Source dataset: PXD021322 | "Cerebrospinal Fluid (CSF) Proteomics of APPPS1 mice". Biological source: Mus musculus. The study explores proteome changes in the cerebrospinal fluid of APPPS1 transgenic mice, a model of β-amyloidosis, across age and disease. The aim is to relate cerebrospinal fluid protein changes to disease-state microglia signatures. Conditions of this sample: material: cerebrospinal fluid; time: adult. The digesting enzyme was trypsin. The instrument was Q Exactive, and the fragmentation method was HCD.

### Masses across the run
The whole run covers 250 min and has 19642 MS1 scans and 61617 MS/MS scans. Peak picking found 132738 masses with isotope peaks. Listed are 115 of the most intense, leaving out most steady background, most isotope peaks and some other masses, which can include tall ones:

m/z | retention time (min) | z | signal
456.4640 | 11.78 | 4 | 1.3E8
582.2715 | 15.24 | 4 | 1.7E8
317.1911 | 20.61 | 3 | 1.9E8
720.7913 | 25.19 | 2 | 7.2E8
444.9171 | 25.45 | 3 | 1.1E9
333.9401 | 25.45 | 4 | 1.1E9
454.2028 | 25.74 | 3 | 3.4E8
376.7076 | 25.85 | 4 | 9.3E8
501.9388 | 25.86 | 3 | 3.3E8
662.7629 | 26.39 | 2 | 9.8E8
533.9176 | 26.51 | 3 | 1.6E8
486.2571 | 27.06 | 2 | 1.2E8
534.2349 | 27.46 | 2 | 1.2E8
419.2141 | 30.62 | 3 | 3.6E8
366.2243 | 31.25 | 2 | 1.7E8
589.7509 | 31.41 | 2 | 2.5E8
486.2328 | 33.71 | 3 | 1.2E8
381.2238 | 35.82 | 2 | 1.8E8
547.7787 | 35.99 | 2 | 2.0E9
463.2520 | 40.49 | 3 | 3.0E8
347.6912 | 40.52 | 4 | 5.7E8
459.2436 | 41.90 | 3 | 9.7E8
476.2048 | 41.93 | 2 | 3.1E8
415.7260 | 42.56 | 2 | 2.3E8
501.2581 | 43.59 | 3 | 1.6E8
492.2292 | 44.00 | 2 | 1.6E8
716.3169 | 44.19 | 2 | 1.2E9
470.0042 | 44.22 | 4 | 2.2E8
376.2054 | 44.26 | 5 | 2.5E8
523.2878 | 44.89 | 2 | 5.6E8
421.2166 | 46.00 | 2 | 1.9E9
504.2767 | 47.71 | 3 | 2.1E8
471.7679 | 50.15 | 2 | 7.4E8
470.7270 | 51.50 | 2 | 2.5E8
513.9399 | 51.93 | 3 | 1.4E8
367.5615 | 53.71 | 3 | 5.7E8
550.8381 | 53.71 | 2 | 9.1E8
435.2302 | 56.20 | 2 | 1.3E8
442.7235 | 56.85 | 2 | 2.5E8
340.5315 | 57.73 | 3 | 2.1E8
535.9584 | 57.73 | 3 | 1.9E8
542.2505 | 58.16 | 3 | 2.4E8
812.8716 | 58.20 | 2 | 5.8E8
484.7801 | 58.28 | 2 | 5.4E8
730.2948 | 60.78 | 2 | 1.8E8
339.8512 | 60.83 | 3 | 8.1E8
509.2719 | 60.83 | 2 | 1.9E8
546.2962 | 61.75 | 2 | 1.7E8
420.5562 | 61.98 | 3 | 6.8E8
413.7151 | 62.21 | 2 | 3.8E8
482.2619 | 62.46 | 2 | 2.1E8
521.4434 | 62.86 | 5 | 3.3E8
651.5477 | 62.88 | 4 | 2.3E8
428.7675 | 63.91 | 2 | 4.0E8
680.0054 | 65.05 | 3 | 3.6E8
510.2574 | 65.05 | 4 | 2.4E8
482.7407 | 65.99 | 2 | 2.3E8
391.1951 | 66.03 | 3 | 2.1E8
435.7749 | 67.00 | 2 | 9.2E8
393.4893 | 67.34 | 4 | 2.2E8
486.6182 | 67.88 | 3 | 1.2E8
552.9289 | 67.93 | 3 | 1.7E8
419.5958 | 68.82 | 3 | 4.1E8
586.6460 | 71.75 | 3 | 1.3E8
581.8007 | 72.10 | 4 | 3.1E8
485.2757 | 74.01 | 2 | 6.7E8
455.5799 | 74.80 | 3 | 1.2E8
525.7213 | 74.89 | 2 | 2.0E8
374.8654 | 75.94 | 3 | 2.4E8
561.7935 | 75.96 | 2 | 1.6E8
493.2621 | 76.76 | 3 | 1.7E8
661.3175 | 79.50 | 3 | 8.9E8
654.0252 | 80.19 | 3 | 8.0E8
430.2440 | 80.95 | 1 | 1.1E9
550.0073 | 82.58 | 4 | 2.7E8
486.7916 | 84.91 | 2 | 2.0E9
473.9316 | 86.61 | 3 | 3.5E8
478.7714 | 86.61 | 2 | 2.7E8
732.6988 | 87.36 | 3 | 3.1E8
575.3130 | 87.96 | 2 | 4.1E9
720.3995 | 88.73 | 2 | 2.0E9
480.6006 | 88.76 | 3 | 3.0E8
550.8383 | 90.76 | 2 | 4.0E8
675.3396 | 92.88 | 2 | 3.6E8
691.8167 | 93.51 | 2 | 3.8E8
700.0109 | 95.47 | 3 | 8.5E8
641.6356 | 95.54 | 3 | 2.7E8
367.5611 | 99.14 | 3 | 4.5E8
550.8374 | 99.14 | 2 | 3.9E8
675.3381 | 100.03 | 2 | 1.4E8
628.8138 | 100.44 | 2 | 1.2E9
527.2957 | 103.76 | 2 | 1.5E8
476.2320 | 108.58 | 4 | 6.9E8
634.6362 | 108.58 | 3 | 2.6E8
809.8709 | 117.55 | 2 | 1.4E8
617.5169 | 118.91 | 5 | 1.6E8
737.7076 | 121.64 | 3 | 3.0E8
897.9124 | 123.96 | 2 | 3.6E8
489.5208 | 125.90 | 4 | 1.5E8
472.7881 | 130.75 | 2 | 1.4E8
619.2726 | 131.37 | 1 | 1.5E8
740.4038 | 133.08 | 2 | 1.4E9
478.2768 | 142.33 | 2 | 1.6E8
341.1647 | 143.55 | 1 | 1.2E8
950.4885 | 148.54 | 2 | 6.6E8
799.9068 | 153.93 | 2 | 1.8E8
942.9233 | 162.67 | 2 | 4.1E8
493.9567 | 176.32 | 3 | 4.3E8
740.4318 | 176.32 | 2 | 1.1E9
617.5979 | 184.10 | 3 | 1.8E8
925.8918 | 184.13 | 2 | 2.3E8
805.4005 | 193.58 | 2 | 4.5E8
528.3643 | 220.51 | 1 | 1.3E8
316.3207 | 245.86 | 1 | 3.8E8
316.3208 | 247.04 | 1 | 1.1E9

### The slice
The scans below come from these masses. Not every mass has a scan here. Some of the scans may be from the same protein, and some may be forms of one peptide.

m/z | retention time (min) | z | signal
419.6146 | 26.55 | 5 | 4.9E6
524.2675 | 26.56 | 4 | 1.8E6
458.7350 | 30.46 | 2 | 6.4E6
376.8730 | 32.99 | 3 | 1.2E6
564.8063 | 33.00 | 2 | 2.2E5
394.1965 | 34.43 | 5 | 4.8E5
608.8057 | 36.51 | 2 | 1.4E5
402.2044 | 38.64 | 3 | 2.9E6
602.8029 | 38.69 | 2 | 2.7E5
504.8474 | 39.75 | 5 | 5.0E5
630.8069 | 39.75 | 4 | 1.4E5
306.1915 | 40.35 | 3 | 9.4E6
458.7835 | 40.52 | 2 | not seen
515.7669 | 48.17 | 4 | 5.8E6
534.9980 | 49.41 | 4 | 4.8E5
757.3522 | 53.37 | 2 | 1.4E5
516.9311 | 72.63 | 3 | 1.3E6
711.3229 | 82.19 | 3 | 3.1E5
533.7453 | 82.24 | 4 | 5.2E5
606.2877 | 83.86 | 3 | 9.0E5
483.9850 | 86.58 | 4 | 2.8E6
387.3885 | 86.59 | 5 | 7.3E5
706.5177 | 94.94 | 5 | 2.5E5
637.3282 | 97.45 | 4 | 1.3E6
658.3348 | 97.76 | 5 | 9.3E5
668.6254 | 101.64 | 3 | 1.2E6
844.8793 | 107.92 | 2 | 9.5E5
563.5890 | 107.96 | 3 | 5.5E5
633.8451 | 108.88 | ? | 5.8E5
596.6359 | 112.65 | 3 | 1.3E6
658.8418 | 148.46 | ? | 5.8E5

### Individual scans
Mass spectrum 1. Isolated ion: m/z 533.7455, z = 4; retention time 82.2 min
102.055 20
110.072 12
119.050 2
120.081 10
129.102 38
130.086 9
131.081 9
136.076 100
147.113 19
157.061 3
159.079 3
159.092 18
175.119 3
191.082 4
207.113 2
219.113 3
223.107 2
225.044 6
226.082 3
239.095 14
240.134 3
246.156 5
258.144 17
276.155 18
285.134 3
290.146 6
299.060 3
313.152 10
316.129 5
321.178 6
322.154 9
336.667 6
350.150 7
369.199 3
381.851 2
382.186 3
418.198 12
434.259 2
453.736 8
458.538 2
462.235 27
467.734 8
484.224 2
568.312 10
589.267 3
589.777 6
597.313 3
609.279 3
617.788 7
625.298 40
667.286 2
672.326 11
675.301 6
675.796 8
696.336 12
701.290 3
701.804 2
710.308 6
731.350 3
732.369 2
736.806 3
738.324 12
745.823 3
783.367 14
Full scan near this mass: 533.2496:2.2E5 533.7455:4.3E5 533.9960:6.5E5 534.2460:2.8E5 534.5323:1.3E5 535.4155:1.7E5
Peak assignments: y1 +K at 147.11, y2 +E at 276.16, y3 +W at 462.24, y4 +Y at 625.30, y4++ at 313.15, y5 +A at 696.34, y6 +S at 783.37, b5 at 672.33, b5++ at 336.67, b6++ +Y at 418.20, b7++ +V at 467.73, b10++ +ENG at 617.79, b11++ +D at 675.30, y1-H2O at 129.10, y1-NH3 at 130.09, y2-H2O at 258.14, y3-NH3++ at 223.11, b10-NH3++ at 609.28, b12-NH3++ at 710.31, b13-NH3++ at 745.82, int FH at 285.13, int WE at 316.13, int YW-CO at 322.15, int YW at 350.15, Imm-E at 102.06, Imm-H at 110.07, Imm-F at 120.08, Imm-Y at 136.08, Imm-W at 159.09, b11++ isotope at 675.80
Best candidate: KC(+57.02)VFHYVENGDSAYWEK - 99%

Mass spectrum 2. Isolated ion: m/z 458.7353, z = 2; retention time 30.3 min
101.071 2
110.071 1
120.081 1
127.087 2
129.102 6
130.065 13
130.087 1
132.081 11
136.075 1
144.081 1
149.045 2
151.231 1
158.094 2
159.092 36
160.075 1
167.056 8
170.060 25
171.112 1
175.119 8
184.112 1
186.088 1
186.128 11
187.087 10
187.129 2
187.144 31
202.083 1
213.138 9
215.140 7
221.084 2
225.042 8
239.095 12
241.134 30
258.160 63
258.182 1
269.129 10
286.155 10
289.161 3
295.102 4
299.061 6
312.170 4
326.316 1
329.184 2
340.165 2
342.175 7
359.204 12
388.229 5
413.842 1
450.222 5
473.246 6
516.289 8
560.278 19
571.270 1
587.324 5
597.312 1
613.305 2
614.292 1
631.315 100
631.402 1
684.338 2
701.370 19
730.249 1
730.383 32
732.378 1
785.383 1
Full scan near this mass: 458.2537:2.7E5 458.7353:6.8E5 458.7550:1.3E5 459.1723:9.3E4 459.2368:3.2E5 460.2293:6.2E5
Peak assignments: y1 +R at 175.12, y3 +PS at 359.20, y4 +N at 473.25, y5 +S at 560.28, y6 +A at 631.32, y7 +V at 730.38, b2 +WV at 286.16, y1-NH3 at 158.09, y3-NH3 at 342.18, y6-H2O at 613.31, y6-NH3 at 614.29, a2 at 258.16, parent-NH3++ at 450.22, int VA at 171.11, int SN at 202.08, Imm-W at 159.09
Best candidate: WVASNPSR - 99%

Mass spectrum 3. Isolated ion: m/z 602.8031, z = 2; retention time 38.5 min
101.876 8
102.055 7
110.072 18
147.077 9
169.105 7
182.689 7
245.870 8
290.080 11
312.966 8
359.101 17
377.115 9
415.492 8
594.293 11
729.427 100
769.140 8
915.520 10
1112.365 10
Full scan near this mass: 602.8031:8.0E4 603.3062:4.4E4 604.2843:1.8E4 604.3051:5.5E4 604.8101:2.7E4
Peak assignments: y6 at 729.43, y8 +SV at 915.52, b2 +EC(+57.02) at 290.08, b3 +S at 377.12, b3-H2O at 359.10, a1 at 102.06, parent-NH3++ at 594.29
Best candidate: EC(+57.02)SVPTLDRK - 90%

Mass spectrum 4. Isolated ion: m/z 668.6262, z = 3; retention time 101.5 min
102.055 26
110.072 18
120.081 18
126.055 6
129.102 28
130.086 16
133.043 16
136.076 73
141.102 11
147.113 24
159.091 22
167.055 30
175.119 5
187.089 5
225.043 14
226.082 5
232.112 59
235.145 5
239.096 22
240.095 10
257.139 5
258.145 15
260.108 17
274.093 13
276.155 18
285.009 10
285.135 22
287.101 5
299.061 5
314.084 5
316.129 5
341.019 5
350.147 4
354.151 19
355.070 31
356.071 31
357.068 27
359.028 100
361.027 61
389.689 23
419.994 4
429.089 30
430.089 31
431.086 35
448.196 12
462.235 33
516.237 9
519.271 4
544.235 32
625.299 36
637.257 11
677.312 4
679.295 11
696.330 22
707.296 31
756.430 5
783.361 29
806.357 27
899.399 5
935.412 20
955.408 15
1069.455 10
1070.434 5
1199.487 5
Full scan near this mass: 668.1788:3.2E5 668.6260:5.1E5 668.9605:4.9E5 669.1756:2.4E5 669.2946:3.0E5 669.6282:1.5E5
Against scan 1, the neutral mass is about 128.10 Da lighter. The peaks in common include that scan's y1, y2, y3, y4, y5 and y6. Moved by the same mass, divided by the ion's charge: scan 1's b5 to 544.24 (b4 here), b6++ to 354.15 (b5++ here).
Peak assignments: y1 +K at 147.11, y2 +E at 276.16, y3 +W at 462.24, y4 +Y at 625.30, y5 +A at 696.33, y6 +S at 783.36, y8 +GD at 955.41, y9 +N at 1069.46, b2 +C(+57.02)V at 260.11, b4 +FH at 544.24, b5 +Y at 707.30, b5++ at 354.15, b6 +V at 806.36, b7 +E at 935.41, y1-H2O at 129.10, y1-NH3 at 130.09, y2-H2O at 258.15, y5-NH3 at 679.30, a1 at 133.04, a2 at 232.11, a4 at 516.24, int FH-CO at 257.14, int FH at 285.14, int NGD at 287.10, int WE at 316.13, int YW at 350.15, int FHY at 448.20, Imm-E at 102.06, Imm-H at 110.07, Imm-F at 120.08, Imm-Y at 136.08, Imm-W at 159.09
Best candidate: C(+57.02)VFHYVENGDSAYWEK - 99%

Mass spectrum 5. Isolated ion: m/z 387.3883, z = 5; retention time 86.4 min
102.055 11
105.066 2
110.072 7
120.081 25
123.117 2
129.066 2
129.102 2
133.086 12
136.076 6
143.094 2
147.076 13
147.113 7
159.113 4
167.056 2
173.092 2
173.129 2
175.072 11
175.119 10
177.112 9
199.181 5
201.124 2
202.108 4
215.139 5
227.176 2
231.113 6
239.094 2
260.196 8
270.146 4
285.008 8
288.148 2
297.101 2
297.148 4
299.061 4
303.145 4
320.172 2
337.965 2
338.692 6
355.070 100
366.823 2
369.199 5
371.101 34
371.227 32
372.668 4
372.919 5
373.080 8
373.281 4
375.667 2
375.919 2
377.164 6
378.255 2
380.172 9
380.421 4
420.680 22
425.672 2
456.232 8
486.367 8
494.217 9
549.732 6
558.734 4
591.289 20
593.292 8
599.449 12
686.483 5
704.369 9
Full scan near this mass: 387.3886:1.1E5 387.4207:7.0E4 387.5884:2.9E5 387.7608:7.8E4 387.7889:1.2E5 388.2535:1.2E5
Peak assignments: y1 +R at 175.12, y3 +GH at 369.20, y4 +S at 456.23, y5 +H at 593.29, y5++ at 297.15, y6++ +C(+57.02) at 377.16, y7++ +S at 420.68, y8++ +F at 494.22, y9++ +E at 558.73, b2 +YR at 320.17, b5 +VGD at 591.29, b6 +L at 704.37, y9-H2O++ at 549.73, b2-NH3 at 303.15, Imm-E at 102.06, Imm-H at 110.07, Imm-F at 120.08, Imm-Y at 136.08
Best candidate: YRVGDLLEFSC(+57.02)HSGHR - 99%

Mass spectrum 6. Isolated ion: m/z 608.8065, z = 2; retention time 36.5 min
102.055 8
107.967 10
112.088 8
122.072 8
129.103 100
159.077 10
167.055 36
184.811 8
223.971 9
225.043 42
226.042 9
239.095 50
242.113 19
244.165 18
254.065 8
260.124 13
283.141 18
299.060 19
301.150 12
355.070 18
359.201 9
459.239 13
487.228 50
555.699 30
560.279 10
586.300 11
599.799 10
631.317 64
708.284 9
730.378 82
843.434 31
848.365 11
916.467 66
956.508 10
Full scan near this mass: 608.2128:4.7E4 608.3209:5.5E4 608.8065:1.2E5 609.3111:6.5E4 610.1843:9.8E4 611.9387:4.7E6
Relative to scan 2, the neutral mass is about 300.14 Da heavier. The peaks in common include scan 2's y3, y5, y6 and y7. Moved by the same mass: scan 2's b2 to 586.30 (b5 here).
Peak assignments: y3 +PSR at 359.20, y5 +SN at 560.28, y6 +A at 631.32, y7 +V at 730.38, y8 +W at 916.47, b3 +N(+0.98)GK at 301.15, b4 +W at 487.23, b5 +V at 586.30, b3-H2O at 283.14, parent-H2O++ at 599.80, int AS at 159.08, Imm-R-NH3 at 112.09
Best candidate: N(+0.98)GKWVASNPSR - 98%

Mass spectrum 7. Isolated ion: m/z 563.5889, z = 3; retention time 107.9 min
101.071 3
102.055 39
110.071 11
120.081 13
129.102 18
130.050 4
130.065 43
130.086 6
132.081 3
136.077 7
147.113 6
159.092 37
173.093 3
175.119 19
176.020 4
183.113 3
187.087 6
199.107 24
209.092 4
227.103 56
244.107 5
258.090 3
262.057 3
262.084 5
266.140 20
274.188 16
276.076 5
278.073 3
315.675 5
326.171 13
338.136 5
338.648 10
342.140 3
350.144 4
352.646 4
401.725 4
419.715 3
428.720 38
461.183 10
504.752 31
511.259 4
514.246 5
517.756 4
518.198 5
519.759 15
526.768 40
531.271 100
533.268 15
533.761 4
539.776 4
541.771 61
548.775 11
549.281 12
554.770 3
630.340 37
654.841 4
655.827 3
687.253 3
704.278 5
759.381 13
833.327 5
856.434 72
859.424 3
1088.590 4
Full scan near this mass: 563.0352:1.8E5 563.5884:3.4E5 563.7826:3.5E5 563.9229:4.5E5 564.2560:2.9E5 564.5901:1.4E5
Peak assignments: y1 +R at 175.12, y2 +V at 274.19, y4 +PC(+57.02) at 531.27, y4++ at 266.14, y5 +V at 630.34, y5++ at 315.68, y6 +E at 759.38, y7 +P at 856.43, y7++ at 428.72, b2 +C(+57.02)T at 262.08, b4 +AQ at 461.18, b5 +G at 518.20, b6 +W at 704.28, b7 +E at 833.33, y4-NH3 at 514.25, y7-H2O++ at 419.72, b6-NH3 at 687.25, int TA at 173.09, int EP-CO at 199.11, int EP-H2O at 209.09, int EP at 227.10, int GW at 244.11, int PC(+57.02) at 258.09, int PEV at 326.17, Imm-Q at 101.07, Imm-E at 102.06, Imm-W at 159.09
Best candidate: C(+57.02)TAQGWEPEVPC(+57.02)VR - 99%

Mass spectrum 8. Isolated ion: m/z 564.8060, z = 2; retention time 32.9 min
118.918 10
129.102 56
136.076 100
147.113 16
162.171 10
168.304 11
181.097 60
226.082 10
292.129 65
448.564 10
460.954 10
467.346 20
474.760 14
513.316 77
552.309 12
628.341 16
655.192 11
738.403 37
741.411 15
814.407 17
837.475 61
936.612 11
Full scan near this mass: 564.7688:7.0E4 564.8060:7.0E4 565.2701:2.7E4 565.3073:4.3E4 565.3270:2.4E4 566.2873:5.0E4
Peak assignments: y1 +K at 147.11, y4 +NKY at 552.31, y6 +SV at 738.40, y7 +V at 837.48, b2 +YQ at 292.13, y1-H2O at 129.10, y8-NH3++ at 474.76, Imm-Y at 136.08
Best candidate: YQVSVNKYK - 99%

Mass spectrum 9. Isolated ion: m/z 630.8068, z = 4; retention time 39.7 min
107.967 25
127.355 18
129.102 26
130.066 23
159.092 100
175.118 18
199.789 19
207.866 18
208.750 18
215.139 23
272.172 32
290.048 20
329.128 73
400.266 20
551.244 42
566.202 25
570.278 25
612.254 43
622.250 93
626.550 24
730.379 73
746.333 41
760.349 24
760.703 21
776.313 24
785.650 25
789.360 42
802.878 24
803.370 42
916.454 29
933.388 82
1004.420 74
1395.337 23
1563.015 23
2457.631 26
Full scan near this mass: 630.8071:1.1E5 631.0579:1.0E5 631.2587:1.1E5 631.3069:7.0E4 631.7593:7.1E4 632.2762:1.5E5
Peak assignments: y1 +R at 175.12, y2 +P at 272.17, y3 +K at 400.27, y6 +SNE at 730.38, y7 +W at 916.45, b13++ at 746.33, b14++ +L at 802.88, a2 at 215.14, parent-NH3++++ at 626.55, Imm-W at 159.09
Best candidate: IEGHKEIHC(+57.02)SENGLWSNEKPR - 90%
Probably co-isolated: C(+57.02)PAGTYGYGC(+57.02)R (2+, m/z 631.26): b3 at 329.13, y5 at 612.25, y8 at 933.39, y9 at 1004.42

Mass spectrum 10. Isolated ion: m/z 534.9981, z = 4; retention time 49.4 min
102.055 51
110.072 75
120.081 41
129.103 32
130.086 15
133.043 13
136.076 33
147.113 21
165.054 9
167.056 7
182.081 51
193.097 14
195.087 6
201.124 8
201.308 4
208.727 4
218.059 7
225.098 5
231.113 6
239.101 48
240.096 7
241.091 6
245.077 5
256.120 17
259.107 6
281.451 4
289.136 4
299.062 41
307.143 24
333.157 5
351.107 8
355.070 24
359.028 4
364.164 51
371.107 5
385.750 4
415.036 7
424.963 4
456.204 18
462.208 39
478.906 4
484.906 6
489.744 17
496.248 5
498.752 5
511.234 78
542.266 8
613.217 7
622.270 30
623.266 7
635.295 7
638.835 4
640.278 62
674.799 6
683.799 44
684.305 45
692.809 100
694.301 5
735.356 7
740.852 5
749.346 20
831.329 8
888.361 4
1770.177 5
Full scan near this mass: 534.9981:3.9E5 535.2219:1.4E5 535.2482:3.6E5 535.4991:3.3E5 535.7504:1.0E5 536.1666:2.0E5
Peak assignments: y1 +K at 147.11, y2 +C(+57.02) at 307.14, y3 +G at 364.16, y4 +F at 511.23, y4++ at 256.12, y5 +E at 640.28, b4 at 496.25, b8++ at 498.75, b9++ +S at 542.27, b11++ +GE at 635.30, b12++ +D at 692.81, b12+++ at 462.21, b13++ +I at 749.35, y1-H2O at 129.10, y1-NH3 at 130.09, y5-H2O at 622.27, b8-H2O++ at 489.74, b12-H2O++ at 683.80, int GC(+57.02) at 218.06, int SH at 225.10, int ED at 245.08, Imm-E at 102.06, Imm-H at 110.07, Imm-F at 120.08, Imm-C(cam) at 133.04, Imm-Y at 136.08, b12-H2O++ isotope at 684.31
Best candidate: HTEKIYSHSGEDIEFGC(+57.02)K - 99%

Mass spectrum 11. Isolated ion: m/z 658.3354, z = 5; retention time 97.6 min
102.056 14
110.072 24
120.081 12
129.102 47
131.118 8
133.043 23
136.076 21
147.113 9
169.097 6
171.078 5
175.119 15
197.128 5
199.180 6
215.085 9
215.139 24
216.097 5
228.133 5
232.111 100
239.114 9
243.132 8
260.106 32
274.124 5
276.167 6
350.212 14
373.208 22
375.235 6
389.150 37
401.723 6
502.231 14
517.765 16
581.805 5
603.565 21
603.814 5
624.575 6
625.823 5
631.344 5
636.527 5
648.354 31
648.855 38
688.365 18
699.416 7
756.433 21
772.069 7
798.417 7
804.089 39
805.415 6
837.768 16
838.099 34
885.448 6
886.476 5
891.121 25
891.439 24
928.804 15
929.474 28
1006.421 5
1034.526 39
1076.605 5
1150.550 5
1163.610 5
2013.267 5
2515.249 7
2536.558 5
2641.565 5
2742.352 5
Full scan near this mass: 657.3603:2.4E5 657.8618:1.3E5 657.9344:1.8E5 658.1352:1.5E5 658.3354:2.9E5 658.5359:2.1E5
Peak assignments: y1 +R at 175.12, y4++ +ENE at 274.12, y8 at 1034.53, y8++ at 517.77, y9++ +K at 581.81, y10++ +V at 631.34, y11++ +N at 688.37, y21+++ at 804.09, y22+++ +T at 837.77, y23+++ +C(+57.02) at 891.12, y24+++ +L at 928.80, b2 +C(+57.02)V at 260.11, b3 +E at 389.15, b4 +I at 502.23, a1 at 133.04, a2 at 232.11, int PV at 197.13, int EI-CO at 215.14, int IN at 228.13, int EI at 243.13, Imm-E at 102.06, Imm-Y at 136.08, y22+++ isotope at 838.10
Best candidate: C(+57.02)VEILC(+57.02)TPPRVENGDGINVKPVYKENER selected as M+2 - 85%; C(+57.02)VEILC(+57.02)TPPRVEN(+0.98)GDGINVKPVYKENER selected as M+1 - 5%

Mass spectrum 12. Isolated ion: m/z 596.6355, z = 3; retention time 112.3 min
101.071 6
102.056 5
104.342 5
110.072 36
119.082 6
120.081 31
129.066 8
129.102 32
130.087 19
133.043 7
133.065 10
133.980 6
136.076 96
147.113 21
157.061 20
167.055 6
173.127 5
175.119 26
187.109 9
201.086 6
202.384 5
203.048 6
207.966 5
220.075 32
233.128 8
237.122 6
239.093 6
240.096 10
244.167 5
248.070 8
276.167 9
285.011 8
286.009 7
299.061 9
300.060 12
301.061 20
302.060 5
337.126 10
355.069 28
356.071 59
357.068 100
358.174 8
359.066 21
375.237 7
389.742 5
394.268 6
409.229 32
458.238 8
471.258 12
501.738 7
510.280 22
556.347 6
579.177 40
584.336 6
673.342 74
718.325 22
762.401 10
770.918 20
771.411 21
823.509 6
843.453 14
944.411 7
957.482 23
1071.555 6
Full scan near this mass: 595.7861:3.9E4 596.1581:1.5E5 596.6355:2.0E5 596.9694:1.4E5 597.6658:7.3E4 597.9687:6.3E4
Peak assignments: y1 +R at 175.12, y3 +PH at 409.23, y4 +T at 510.28, y5 +Y at 673.34, y7 +GI at 843.45, y8 +N at 957.48, y13++ at 770.92, b2 +C(+57.02)S at 248.07, b6 at 718.33, y13-NH3++ at 762.40, a1 at 133.04, a2 at 220.08, int PPY at 358.17, int PPYI at 471.26, Imm-H at 110.07, Imm-Y at 136.08
Best candidate: C(+57.02)SPPYILNGIYTPHR - 99%

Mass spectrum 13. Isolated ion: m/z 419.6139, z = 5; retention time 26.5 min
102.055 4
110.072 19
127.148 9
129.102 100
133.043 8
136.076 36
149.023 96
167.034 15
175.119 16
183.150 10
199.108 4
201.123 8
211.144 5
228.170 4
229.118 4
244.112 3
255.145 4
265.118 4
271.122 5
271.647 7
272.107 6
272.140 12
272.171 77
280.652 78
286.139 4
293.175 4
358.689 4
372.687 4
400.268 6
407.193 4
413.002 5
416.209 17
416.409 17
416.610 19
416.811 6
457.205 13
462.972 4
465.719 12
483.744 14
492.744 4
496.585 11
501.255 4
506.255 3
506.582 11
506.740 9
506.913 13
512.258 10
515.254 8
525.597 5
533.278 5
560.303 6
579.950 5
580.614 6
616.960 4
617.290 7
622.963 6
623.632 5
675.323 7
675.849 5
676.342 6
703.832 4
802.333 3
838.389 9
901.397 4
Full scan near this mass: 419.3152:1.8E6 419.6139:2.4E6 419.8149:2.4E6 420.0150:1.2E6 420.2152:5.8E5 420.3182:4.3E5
Peak assignments: y1 +R at 175.12, y2 +P at 272.17, y3 +K at 400.27, y4 +C(+57.02) at 560.30, y4++ at 280.65, y5 +D at 675.32, y6 +Y at 838.39, y7++ +K at 483.74, y8++ +V at 533.28, y11++ +GEV at 675.85, y12+++ +H at 496.59, y13+++ +S at 525.60, y14+++ +Y at 579.95, y15+++ +E at 622.96, b2 +KV at 228.17, b6++ at 372.69, b8++ +GE at 465.72, b9++ +V at 515.25, b13+++ at 512.26, y2-NH3 at 255.15, y4-NH3++ at 272.14, b2-NH3 at 211.14, b8-NH3++ at 457.21, b9-NH3++ at 506.74, parent-NH3^5 at 416.21, int VE-CO at 201.12, int VE at 229.12, int GEV at 286.14, int KYD at 407.19, Imm-E at 102.06, Imm-H at 110.07, Imm-C(cam) at 133.04, Imm-Y at 136.08, parent-NH3^5 isotope at 416.41, parent-NH3^5 2nd isotope at 416.61, parent-NH3^5 3rd isotope at 416.81
Best candidate: KVEYSHGEVVKYDC(+57.02)KPR - 99%

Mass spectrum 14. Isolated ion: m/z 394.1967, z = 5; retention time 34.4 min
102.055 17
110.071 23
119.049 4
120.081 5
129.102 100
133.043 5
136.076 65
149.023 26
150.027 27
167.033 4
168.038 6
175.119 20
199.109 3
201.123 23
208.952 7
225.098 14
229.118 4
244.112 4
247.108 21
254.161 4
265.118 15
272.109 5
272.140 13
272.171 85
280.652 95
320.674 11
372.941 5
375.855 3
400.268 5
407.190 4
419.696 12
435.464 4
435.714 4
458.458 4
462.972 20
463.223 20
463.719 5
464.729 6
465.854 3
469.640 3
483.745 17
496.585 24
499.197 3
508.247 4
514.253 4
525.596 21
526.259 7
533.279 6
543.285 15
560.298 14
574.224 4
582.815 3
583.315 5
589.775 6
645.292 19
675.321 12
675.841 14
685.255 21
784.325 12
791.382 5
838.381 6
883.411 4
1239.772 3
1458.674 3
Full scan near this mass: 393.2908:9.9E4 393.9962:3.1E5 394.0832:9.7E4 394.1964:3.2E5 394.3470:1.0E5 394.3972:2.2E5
Peak assignments: y1 +R at 175.12, y2 +P at 272.17, y3 +K at 400.27, y4 +C(+57.02) at 560.30, y4++ at 280.65, y5 +D at 675.32, y6 +Y at 838.38, y6++ at 419.70, y7++ +K at 483.75, y8++ +V at 533.28, y9++ +V at 582.82, y11++ +GE at 675.84, y12+++ +H at 496.59, y13+++ +S at 525.60, b2 +VE at 229.12, y2-H2O at 254.16, y4-NH3++ at 272.14, b7-H2O at 784.33, a2 at 201.12, int SH at 225.10, int KYD at 407.19, Imm-E at 102.06, Imm-H at 110.07, Imm-C(cam) at 133.04, Imm-Y at 136.08, y9++ isotope at 583.32
Best candidate: VEYSHGEVVKYDC(+57.02)KPR selected as M+1 - 99%

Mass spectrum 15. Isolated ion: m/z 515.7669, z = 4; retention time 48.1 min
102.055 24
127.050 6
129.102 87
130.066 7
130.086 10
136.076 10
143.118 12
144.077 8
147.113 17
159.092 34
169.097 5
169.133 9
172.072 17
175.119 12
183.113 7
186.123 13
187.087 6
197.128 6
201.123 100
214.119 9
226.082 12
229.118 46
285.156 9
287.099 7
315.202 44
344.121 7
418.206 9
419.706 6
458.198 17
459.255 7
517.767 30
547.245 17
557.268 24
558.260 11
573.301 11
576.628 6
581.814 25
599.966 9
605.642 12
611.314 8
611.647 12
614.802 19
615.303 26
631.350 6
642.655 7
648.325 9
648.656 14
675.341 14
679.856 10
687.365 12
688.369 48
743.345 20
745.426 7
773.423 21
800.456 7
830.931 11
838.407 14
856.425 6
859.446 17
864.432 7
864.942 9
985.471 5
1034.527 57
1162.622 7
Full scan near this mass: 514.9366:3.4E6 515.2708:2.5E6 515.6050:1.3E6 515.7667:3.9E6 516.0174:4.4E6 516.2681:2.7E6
Peak assignments: y1 +R at 175.12, y3 +NE at 418.21, y4 +E at 547.25, y5 +K at 675.34, y6 +Y at 838.41, y6++ at 419.71, y8 +PV at 1034.53, y8++ at 517.77, y9 +K at 1162.62, y9++ at 581.81, y10++ +V at 631.35, y11++ +N at 688.37, y13++ +GI at 773.42, y14++ +D at 830.93, y15++ +G at 859.45, y15+++ at 573.30, y16+++ +N at 611.31, b2 +VE at 229.12, y11-NH3++ at 679.86, a2 at 201.12, int NG-CO at 144.08, int PV-CO at 169.13, int NG at 172.07, int NV-CO at 186.12, int PV at 197.13, int NV at 214.12, int GIN at 285.16, int NGD at 287.10, int NGDG at 344.12, Imm-E at 102.06, Imm-Y at 136.08, y16+++ isotope at 611.65
Best candidate: VENGDGINVKPVYKENER - 50%; VENGDGLNVKPVYKENER - 50%
Probably co-isolated: RGDEVWIEKDPAK (3+, m/z 514.94): y1 at 147.11, y3 at 315.20, b4 at 458.20, b5 at 557.27, y6 at 687.37, b6 at 743.35, y7 at 800.46, b7 at 856.43, b8 at 985.47

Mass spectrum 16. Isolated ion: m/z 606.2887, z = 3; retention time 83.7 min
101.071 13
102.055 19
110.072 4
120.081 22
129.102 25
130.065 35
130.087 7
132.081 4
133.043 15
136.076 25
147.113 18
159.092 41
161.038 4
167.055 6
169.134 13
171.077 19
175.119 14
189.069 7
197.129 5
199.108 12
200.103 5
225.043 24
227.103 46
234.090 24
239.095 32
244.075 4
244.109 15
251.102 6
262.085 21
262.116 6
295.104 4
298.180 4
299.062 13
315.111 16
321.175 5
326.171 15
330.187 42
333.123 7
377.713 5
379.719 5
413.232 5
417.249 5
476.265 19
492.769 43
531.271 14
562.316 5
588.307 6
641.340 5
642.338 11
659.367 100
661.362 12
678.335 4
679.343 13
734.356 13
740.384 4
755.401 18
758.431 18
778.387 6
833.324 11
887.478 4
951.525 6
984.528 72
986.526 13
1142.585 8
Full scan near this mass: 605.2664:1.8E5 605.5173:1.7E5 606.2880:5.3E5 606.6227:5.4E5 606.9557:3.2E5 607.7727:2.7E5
Against scan 7, the neutral mass is about 128.10 Da heavier. Shared peaks include that scan's b2 and b7. Moved by the same mass, divided by the ion's charge: scan 7's y4 to 659.37 (y5 here), y4++ to 330.19 (y5++ here), y5 to 758.43 (y6 here), y5++ to 379.72 (y6++ here), y6 to 887.48 (y7 here).
Peak assignments: y1 +K at 147.11, y4 +C(+57.02)VR at 562.32, y5 +P at 659.37, y5++ at 330.19, y6 +V at 758.43, y6++ at 379.72, y7 +E at 887.48, y8 +P at 984.53, y8++ at 492.77, y13++ at 778.39, b2 +C(+57.02)T at 262.09, b3 +A at 333.12, b7 at 833.32, y1-H2O at 129.10, y1-NH3 at 130.09, y5-NH3 at 642.34, y12-NH3++ at 734.36, b2-H2O at 244.08, b3-H2O at 315.11, a1 at 133.04, a2 at 234.09, int VP-CO at 169.13, int VP at 197.13, int EP-CO at 199.11, int AQ at 200.10, int EP at 227.10, int GW at 244.11, int PEV at 326.17, Imm-Q at 101.07, Imm-E at 102.06, Imm-W at 159.09
Best candidate: C(+57.02)TAQGWEPEVPC(+57.02)VRK - 99%

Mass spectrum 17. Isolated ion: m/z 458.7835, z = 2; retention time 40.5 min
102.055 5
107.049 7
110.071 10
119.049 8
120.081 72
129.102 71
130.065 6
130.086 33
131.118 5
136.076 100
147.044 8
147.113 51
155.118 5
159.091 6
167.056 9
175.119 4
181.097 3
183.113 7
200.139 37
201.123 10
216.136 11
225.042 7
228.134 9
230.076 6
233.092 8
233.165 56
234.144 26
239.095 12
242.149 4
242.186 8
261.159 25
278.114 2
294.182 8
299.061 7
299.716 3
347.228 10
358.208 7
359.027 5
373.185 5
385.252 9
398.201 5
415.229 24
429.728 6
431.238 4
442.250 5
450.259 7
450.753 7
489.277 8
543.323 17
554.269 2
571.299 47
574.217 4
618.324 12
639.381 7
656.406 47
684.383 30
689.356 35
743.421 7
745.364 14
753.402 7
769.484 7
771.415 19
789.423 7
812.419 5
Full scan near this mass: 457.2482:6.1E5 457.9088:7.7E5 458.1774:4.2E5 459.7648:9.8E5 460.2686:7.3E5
Peak assignments: y1 +K at 147.11, y3 +PN at 358.21, y4 +G at 415.23, y5 +K at 543.32, y7 +LL at 769.48, y7++ at 385.25, b2 +FL at 261.16, b6 at 656.41, y1-H2O at 129.10, y1-NH3 at 130.09, y4-NH3 at 398.20, b6-NH3 at 639.38, a2 at 233.17, Imm-F at 120.08
Best candidate: FLLKGPNK - 99%
Probably co-isolated: RVWELSK (2+, m/z 459.26): y2 at 234.14, y3 at 347.23, b4 at 571.30, b5 at 684.38, b6 at 771.42

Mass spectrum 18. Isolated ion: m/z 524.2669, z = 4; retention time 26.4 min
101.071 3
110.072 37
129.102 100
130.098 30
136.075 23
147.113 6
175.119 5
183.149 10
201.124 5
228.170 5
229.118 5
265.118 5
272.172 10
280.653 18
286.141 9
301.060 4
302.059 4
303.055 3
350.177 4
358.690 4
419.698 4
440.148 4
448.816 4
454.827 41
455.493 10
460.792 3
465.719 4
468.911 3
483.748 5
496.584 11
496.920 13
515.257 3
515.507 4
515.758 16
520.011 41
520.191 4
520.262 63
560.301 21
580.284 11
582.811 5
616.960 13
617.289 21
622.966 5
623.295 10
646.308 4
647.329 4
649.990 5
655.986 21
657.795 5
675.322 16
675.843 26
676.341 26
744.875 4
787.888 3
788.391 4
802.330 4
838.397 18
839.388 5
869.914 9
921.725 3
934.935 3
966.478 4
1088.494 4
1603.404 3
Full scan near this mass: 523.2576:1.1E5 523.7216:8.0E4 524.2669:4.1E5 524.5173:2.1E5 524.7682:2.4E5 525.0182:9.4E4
The same neutral mass as scan 13, at another charge and at about the same time. Shared peaks include that scan's y4, y4++, y5, y6, y7++, y11++, y12+++ and y15+++.
Peak assignments: y1 +R at 175.12, y2 +P at 272.17, y4 +C(+57.02)K at 560.30, y4++ at 280.65, y5 +D at 675.32, y6 +Y at 838.40, y6++ at 419.70, y7 +K at 966.48, y7++ at 483.75, y9++ +VV at 582.81, y10++ +E at 647.33, y11++ +G at 675.84, y12+++ +H at 496.58, y13++ +S at 787.89, y15+++ +EY at 622.97, y16+++ +V at 655.99, b2 +KV at 228.17, b8++ at 465.72, b9++ +V at 515.26, b14-NH3++ at 839.39, parent-NH3++++ at 520.01, int GEV at 286.14, Imm-H at 110.07, Imm-Y at 136.08, y12+++ isotope at 496.92, parent-NH3++++ isotope at 520.26, y15+++ isotope at 623.30, y11++ isotope at 676.34, y13++ isotope at 788.39
Best candidate: KVEYSHGEVVKYDC(+57.02)KPR - 99%

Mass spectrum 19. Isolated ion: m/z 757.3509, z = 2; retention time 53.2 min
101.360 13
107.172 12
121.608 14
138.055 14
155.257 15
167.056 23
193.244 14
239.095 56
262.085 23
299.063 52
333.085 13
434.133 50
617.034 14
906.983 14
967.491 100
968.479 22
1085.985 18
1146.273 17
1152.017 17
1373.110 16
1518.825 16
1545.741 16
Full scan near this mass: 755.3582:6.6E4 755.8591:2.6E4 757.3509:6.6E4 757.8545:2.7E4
Peak assignments: y9 at 967.49, b2 +TC(+57.02) at 262.09, b4 +GD at 434.13, int C(+57.02)GD at 333.09
Best candidate: TC(+57.02)GDIPELEHGSAK - 60%

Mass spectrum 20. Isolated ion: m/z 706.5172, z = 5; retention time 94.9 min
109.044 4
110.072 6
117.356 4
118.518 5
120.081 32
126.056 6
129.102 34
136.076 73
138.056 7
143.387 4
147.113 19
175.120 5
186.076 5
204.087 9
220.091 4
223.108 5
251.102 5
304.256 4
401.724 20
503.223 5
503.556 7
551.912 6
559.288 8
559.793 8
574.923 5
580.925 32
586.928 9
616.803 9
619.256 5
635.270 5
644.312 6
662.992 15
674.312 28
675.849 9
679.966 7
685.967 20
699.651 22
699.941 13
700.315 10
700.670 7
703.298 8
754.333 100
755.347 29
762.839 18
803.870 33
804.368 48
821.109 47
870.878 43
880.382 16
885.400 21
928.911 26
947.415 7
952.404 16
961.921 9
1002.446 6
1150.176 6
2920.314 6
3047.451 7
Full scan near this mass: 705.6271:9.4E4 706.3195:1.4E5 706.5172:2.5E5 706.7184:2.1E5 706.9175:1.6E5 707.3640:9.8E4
Peak assignments: y1 +R at 175.12, y5 at 644.31, y9++ at 559.29, y10++ +D at 616.80, y11++ +D at 674.31, y12++ +C(+57.02) at 754.33, y12+++ at 503.22, y13++ +V at 803.87, y14++ +Y at 885.40, y15++ +S at 928.91, y16++ +F at 1002.45, y24+++ at 947.42, b14++ at 762.84, b16+++ +FS at 586.93, b13-H2O++ at 703.30, b16-H2O++ at 870.88, b17-H2O++ at 952.40, int SY-CO at 223.11, int SY at 251.10, Imm-H at 110.07, Imm-F at 120.08, Imm-Y at 136.08, y12+++ isotope at 503.56, y9++ isotope at 559.79, y13++ isotope at 804.37
Best candidate: RDSIESSSHEHGTTFSYVC(+57.02)DDGFRIPEENR selected as M+1 - 90%

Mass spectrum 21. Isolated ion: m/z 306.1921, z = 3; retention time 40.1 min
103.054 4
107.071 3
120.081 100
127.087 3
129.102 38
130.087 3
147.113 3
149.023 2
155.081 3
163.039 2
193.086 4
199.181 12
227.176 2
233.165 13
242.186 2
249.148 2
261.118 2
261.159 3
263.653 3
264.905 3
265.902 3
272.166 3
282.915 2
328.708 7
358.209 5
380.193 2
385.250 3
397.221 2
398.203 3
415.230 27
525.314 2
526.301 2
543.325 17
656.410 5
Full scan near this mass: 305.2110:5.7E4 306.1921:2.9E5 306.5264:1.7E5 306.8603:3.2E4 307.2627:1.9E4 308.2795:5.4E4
Same neutral mass as scan 17, at another charge and at about the same time. Recurring here: that scan's b2, b6, y1, y3, y4, y5 and y7++.
Peak assignments: y1 +K at 147.11, y3 +PN at 358.21, y4 +G at 415.23, y5 +K at 543.33, y5++ at 272.17, y7++ +LL at 385.25, b2 +FL at 261.16, b6 at 656.41, b6++ at 328.71, y1-H2O at 129.10, y1-NH3 at 130.09, y4-H2O at 397.22, y4-NH3 at 398.20, y5-NH3 at 526.30, y5-NH3++ at 263.65, a2 at 233.17, int GP-CO at 127.09, int GP at 155.08, int LL-CO at 199.18, int LL at 227.18, int LK at 242.19, Imm-F at 120.08
Best candidate: FLLKGPNK - 99%

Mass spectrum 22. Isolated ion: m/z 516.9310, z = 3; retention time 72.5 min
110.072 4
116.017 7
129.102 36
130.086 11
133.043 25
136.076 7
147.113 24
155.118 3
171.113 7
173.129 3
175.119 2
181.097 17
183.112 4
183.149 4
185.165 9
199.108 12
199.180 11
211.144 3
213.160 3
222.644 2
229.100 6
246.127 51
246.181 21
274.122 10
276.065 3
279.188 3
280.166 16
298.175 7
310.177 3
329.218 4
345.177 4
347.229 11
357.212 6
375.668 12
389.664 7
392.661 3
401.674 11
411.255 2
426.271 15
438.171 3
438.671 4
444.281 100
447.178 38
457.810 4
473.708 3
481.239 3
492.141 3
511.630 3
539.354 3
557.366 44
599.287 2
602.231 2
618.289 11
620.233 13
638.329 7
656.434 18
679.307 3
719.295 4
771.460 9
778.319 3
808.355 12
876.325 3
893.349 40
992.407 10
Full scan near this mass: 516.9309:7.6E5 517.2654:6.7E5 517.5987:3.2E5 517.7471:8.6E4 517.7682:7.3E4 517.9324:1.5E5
Peak assignments: y1 +K at 147.11, y2 +V at 246.18, y3 +T at 347.23, y4 +P at 444.28, y4++ at 222.64, y5 +L at 557.37, y5++ at 279.19, y6 +V at 656.43, y7 +D at 771.46, y11++ at 638.33, b2 +C(+57.02)I at 274.12, b5 +KTD at 618.29, b6 +C(+57.02) at 778.32, b6++ at 389.66, b7 +D at 893.35, b7++ at 447.18, b8 +V at 992.41, y1-H2O at 129.10, y1-NH3 at 130.09, y3-H2O at 329.22, y4-H2O at 426.27, y5-H2O at 539.35, b7-NH3 at 876.33, b7-H2O++ at 438.17, a1 at 133.04, a2 at 246.13, int PT-CO at 171.11, int PT-H2O at 181.10, int LP-CO at 183.15, int VL-CO at 185.17, int PT at 199.11, int LP at 211.14, int VL at 213.16, int DC(+57.02) at 276.07, int PTV-H2O at 280.17, int PTV at 298.18, int KTD at 345.18, int TDC(+57.02)D at 492.14
Best candidate: C(+57.02)IKTDC(+57.02)DVLPTVK - 99%

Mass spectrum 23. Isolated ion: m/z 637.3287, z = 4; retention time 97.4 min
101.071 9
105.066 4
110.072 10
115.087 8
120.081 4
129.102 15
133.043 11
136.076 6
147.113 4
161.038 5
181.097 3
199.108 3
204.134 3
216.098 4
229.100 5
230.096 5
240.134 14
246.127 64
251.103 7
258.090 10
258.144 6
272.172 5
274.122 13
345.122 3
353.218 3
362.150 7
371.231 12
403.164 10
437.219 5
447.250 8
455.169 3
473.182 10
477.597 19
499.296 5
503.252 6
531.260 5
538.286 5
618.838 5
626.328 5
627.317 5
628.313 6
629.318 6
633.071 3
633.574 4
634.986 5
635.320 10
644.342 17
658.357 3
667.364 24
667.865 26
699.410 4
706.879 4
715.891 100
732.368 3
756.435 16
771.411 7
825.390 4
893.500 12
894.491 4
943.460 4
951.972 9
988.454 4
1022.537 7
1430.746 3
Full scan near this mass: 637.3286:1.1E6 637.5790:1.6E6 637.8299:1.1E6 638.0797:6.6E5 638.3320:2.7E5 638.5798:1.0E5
Peak assignments: y2 +PR at 272.17, y4 +NL at 499.30, y6 +SI at 699.41, y7 +G at 756.44, y8 +H at 893.50, y8++ at 447.25, y9 +E at 1022.54, y11++ +TI at 618.84, y12++ +P at 667.36, y13++ +P at 715.89, y13+++ at 477.60, y17++ at 951.97, y17+++ at 634.99, b2 +C(+57.02)I at 274.12, b3 +E at 403.16, b4 +K at 531.26, b5 +I at 644.34, b8 +PC(+57.02)S at 988.45, y12-H2O++ at 658.36, y13-H2O++ at 706.88, y14-NH3++ at 771.41, y17-NH3++ at 943.46, b5-H2O at 626.33, b5-NH3 at 627.32, a1 at 133.04, a2 at 246.13, parent-NH3++++ at 633.07, int PT-H2O at 181.10, int PT at 199.11, int SQ at 216.10, int PC(+57.02)-CO at 230.10, int EK-H2O at 240.13, int PC(+57.02) at 258.09, int EK at 258.14, int PC(+57.02)S at 345.12, int IEK-H2O at 353.22, int IEK at 371.23, int PC(+57.02)SQ at 473.18, int PPTIE at 538.29, Imm-Q at 101.07, Imm-H at 110.07, y17+++ isotope at 635.32, y12++ isotope at 667.87
Best candidate: C(+57.02)IEKIPC(+57.02)SQPPTIEHGSINLPR - 99%

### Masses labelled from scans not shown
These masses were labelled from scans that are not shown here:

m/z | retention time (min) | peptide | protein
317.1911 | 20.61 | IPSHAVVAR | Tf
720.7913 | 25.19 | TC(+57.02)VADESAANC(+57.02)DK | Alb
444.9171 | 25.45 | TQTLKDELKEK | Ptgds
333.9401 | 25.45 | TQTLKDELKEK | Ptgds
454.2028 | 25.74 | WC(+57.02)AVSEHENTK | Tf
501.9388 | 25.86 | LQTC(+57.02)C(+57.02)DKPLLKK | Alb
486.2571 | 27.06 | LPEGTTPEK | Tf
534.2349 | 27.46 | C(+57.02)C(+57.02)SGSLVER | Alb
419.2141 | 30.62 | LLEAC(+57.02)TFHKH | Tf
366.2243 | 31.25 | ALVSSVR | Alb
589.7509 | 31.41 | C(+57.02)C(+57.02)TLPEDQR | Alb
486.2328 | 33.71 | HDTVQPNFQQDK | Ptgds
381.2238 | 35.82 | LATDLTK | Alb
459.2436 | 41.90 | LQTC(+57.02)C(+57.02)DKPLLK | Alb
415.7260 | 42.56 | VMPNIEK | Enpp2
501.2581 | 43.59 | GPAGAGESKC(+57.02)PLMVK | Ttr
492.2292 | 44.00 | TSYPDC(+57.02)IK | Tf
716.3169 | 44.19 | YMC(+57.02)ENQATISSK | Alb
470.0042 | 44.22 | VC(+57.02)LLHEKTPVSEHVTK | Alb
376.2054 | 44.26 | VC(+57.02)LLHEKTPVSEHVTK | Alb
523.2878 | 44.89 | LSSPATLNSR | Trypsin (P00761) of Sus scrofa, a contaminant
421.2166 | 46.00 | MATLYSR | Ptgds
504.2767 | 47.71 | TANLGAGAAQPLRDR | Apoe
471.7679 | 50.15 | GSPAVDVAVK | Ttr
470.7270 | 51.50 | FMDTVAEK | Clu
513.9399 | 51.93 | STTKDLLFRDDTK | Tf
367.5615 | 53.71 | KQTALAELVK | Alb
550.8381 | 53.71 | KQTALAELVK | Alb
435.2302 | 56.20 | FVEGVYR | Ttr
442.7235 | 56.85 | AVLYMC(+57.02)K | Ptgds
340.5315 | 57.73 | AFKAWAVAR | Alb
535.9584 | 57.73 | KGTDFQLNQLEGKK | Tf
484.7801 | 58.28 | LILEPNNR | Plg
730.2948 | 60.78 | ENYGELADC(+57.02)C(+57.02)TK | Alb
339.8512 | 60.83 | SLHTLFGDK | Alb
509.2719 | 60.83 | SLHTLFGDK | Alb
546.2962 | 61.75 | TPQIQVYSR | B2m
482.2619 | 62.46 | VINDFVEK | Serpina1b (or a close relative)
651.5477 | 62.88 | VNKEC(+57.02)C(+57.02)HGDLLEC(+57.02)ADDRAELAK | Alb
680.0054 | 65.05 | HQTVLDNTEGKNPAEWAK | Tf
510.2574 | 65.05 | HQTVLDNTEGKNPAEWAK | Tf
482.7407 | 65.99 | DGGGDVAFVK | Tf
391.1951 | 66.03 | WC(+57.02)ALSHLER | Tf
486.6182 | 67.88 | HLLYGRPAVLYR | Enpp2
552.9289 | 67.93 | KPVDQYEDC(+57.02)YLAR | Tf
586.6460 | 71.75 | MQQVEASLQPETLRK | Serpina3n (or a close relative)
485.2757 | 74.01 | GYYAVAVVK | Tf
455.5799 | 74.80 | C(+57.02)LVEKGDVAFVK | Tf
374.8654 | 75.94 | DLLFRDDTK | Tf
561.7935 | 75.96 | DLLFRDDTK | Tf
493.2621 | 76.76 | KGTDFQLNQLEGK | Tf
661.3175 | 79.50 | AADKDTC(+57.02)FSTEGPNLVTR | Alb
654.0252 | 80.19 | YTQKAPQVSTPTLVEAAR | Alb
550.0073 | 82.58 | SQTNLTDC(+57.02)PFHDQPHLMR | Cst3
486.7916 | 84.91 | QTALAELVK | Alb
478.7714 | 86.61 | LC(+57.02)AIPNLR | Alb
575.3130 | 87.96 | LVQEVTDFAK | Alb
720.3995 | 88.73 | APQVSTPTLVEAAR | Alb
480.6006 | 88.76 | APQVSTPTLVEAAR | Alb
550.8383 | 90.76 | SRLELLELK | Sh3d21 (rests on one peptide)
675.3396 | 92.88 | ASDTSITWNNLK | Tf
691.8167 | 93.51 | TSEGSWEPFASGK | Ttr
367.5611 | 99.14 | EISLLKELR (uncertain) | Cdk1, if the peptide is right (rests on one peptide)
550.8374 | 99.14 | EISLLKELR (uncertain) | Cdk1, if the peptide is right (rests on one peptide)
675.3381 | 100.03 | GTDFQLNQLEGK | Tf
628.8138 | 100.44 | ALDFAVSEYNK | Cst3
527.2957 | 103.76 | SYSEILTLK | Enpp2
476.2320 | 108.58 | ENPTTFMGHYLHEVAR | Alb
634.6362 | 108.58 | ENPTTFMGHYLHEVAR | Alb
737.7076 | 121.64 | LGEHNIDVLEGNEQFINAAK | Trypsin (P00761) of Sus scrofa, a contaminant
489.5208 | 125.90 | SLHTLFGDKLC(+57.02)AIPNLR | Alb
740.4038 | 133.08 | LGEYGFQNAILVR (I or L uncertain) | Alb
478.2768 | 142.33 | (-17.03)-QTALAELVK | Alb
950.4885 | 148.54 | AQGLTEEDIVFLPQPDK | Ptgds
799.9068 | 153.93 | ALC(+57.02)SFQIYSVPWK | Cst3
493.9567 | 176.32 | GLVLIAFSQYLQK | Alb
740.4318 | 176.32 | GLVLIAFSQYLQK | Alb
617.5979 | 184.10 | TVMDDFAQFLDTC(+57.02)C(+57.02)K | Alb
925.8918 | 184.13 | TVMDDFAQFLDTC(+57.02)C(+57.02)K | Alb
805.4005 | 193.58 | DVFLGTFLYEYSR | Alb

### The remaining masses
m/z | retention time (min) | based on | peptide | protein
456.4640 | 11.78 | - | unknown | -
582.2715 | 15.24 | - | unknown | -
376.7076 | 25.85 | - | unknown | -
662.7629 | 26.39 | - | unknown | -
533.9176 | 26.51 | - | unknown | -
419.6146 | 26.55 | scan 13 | KVEYSHGEVVKYDC(+57.02)KPR | Cfh
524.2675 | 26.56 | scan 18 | KVEYSHGEVVKYDC(+57.02)KPR | Cfh
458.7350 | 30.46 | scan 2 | WVASNPSR | Cfh
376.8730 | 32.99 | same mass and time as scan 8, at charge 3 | YQVSVNKYK | Fgb
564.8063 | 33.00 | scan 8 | YQVSVNKYK | Fgb
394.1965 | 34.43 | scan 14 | VEYSHGEVVKYDC(+57.02)KPR selected as M+1 | Cfh
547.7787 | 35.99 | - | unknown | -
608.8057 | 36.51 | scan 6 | N(+0.98)GKWVASNPSR | Cfh
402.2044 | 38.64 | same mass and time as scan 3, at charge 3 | EC(+57.02)SVPTLDRK | Cfh
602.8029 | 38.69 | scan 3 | EC(+57.02)SVPTLDRK | Cfh
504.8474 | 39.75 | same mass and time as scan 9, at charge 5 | IEGHKEIHC(+57.02)SENGLWSNEKPR | Cfh
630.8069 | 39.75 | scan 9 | IEGHKEIHC(+57.02)SENGLWSNEKPR | Cfh
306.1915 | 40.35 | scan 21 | FLLKGPNK | Cfh
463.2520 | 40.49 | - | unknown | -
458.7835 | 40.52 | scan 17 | FLLKGPNK | Cfh
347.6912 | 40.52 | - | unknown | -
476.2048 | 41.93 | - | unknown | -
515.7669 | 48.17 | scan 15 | VENGDGINVKPVYKENER (I or L uncertain) | Cfh
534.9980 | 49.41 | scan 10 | HTEKIYSHSGEDIEFGC(+57.02)K | Cfh
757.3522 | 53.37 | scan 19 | TC(+57.02)GDIPELEHGSAK (uncertain) | Cfh, if the peptide is right
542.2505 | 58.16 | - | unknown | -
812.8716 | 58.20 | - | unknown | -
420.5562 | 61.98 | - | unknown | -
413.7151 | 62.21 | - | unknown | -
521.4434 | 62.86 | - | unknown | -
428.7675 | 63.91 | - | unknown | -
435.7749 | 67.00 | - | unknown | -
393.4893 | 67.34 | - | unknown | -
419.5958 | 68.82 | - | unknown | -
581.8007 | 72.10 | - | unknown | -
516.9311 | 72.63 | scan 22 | C(+57.02)IKTDC(+57.02)DVLPTVK | Cfh
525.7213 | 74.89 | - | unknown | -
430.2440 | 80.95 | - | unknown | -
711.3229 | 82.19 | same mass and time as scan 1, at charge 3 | KC(+57.02)VFHYVENGDSAYWEK | Cfh
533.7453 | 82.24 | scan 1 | KC(+57.02)VFHYVENGDSAYWEK | Cfh
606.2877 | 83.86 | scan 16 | C(+57.02)TAQGWEPEVPC(+57.02)VRK | Cfh
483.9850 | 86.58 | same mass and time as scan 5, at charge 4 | YRVGDLLEFSC(+57.02)HSGHR | Cfh
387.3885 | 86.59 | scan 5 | YRVGDLLEFSC(+57.02)HSGHR | Cfh
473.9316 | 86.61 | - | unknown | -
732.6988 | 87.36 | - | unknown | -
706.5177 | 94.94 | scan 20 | RDSIESSSHEHGTTFSYVC(+57.02)DDGFRIPEENR selected as M+1 | Cfh
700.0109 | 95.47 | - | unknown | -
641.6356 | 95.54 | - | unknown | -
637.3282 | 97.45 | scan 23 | C(+57.02)IEKIPC(+57.02)SQPPTIEHGSINLPR | Cfh
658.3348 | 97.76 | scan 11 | C(+57.02)VEILC(+57.02)TPPRVENGDGINVKPVYKENER selected as M+2 | Cfh
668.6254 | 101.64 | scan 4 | C(+57.02)VFHYVENGDSAYWEK | Cfh
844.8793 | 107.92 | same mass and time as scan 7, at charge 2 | C(+57.02)TAQGWEPEVPC(+57.02)VR | Cfh
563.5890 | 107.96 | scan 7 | C(+57.02)TAQGWEPEVPC(+57.02)VR | Cfh
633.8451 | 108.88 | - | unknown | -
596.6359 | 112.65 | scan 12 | C(+57.02)SPPYILNGIYTPHR | Cfh
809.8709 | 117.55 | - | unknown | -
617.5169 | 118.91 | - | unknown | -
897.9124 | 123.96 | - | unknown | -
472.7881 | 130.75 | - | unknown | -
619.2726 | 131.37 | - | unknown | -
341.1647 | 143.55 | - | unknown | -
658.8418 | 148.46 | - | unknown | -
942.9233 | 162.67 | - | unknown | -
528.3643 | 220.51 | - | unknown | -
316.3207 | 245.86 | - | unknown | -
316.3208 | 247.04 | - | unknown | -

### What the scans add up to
- Scans 1, 2, 3, 4, 5, 6, 7, 9, 10, 11, 12, 13, 14, 15, 16, 17, 18, 20, 21, 22 and 23: 19 peptides of Complement factor H (Cfh, P06909). These scans cover residues 68-78, 184-232, 267-281, 374-404, 568-577, 587-602, 645-669, 861-882, 888-917, 989-1001 and 1190-1207 of its 1234 residues. Scan 19 may belong here too.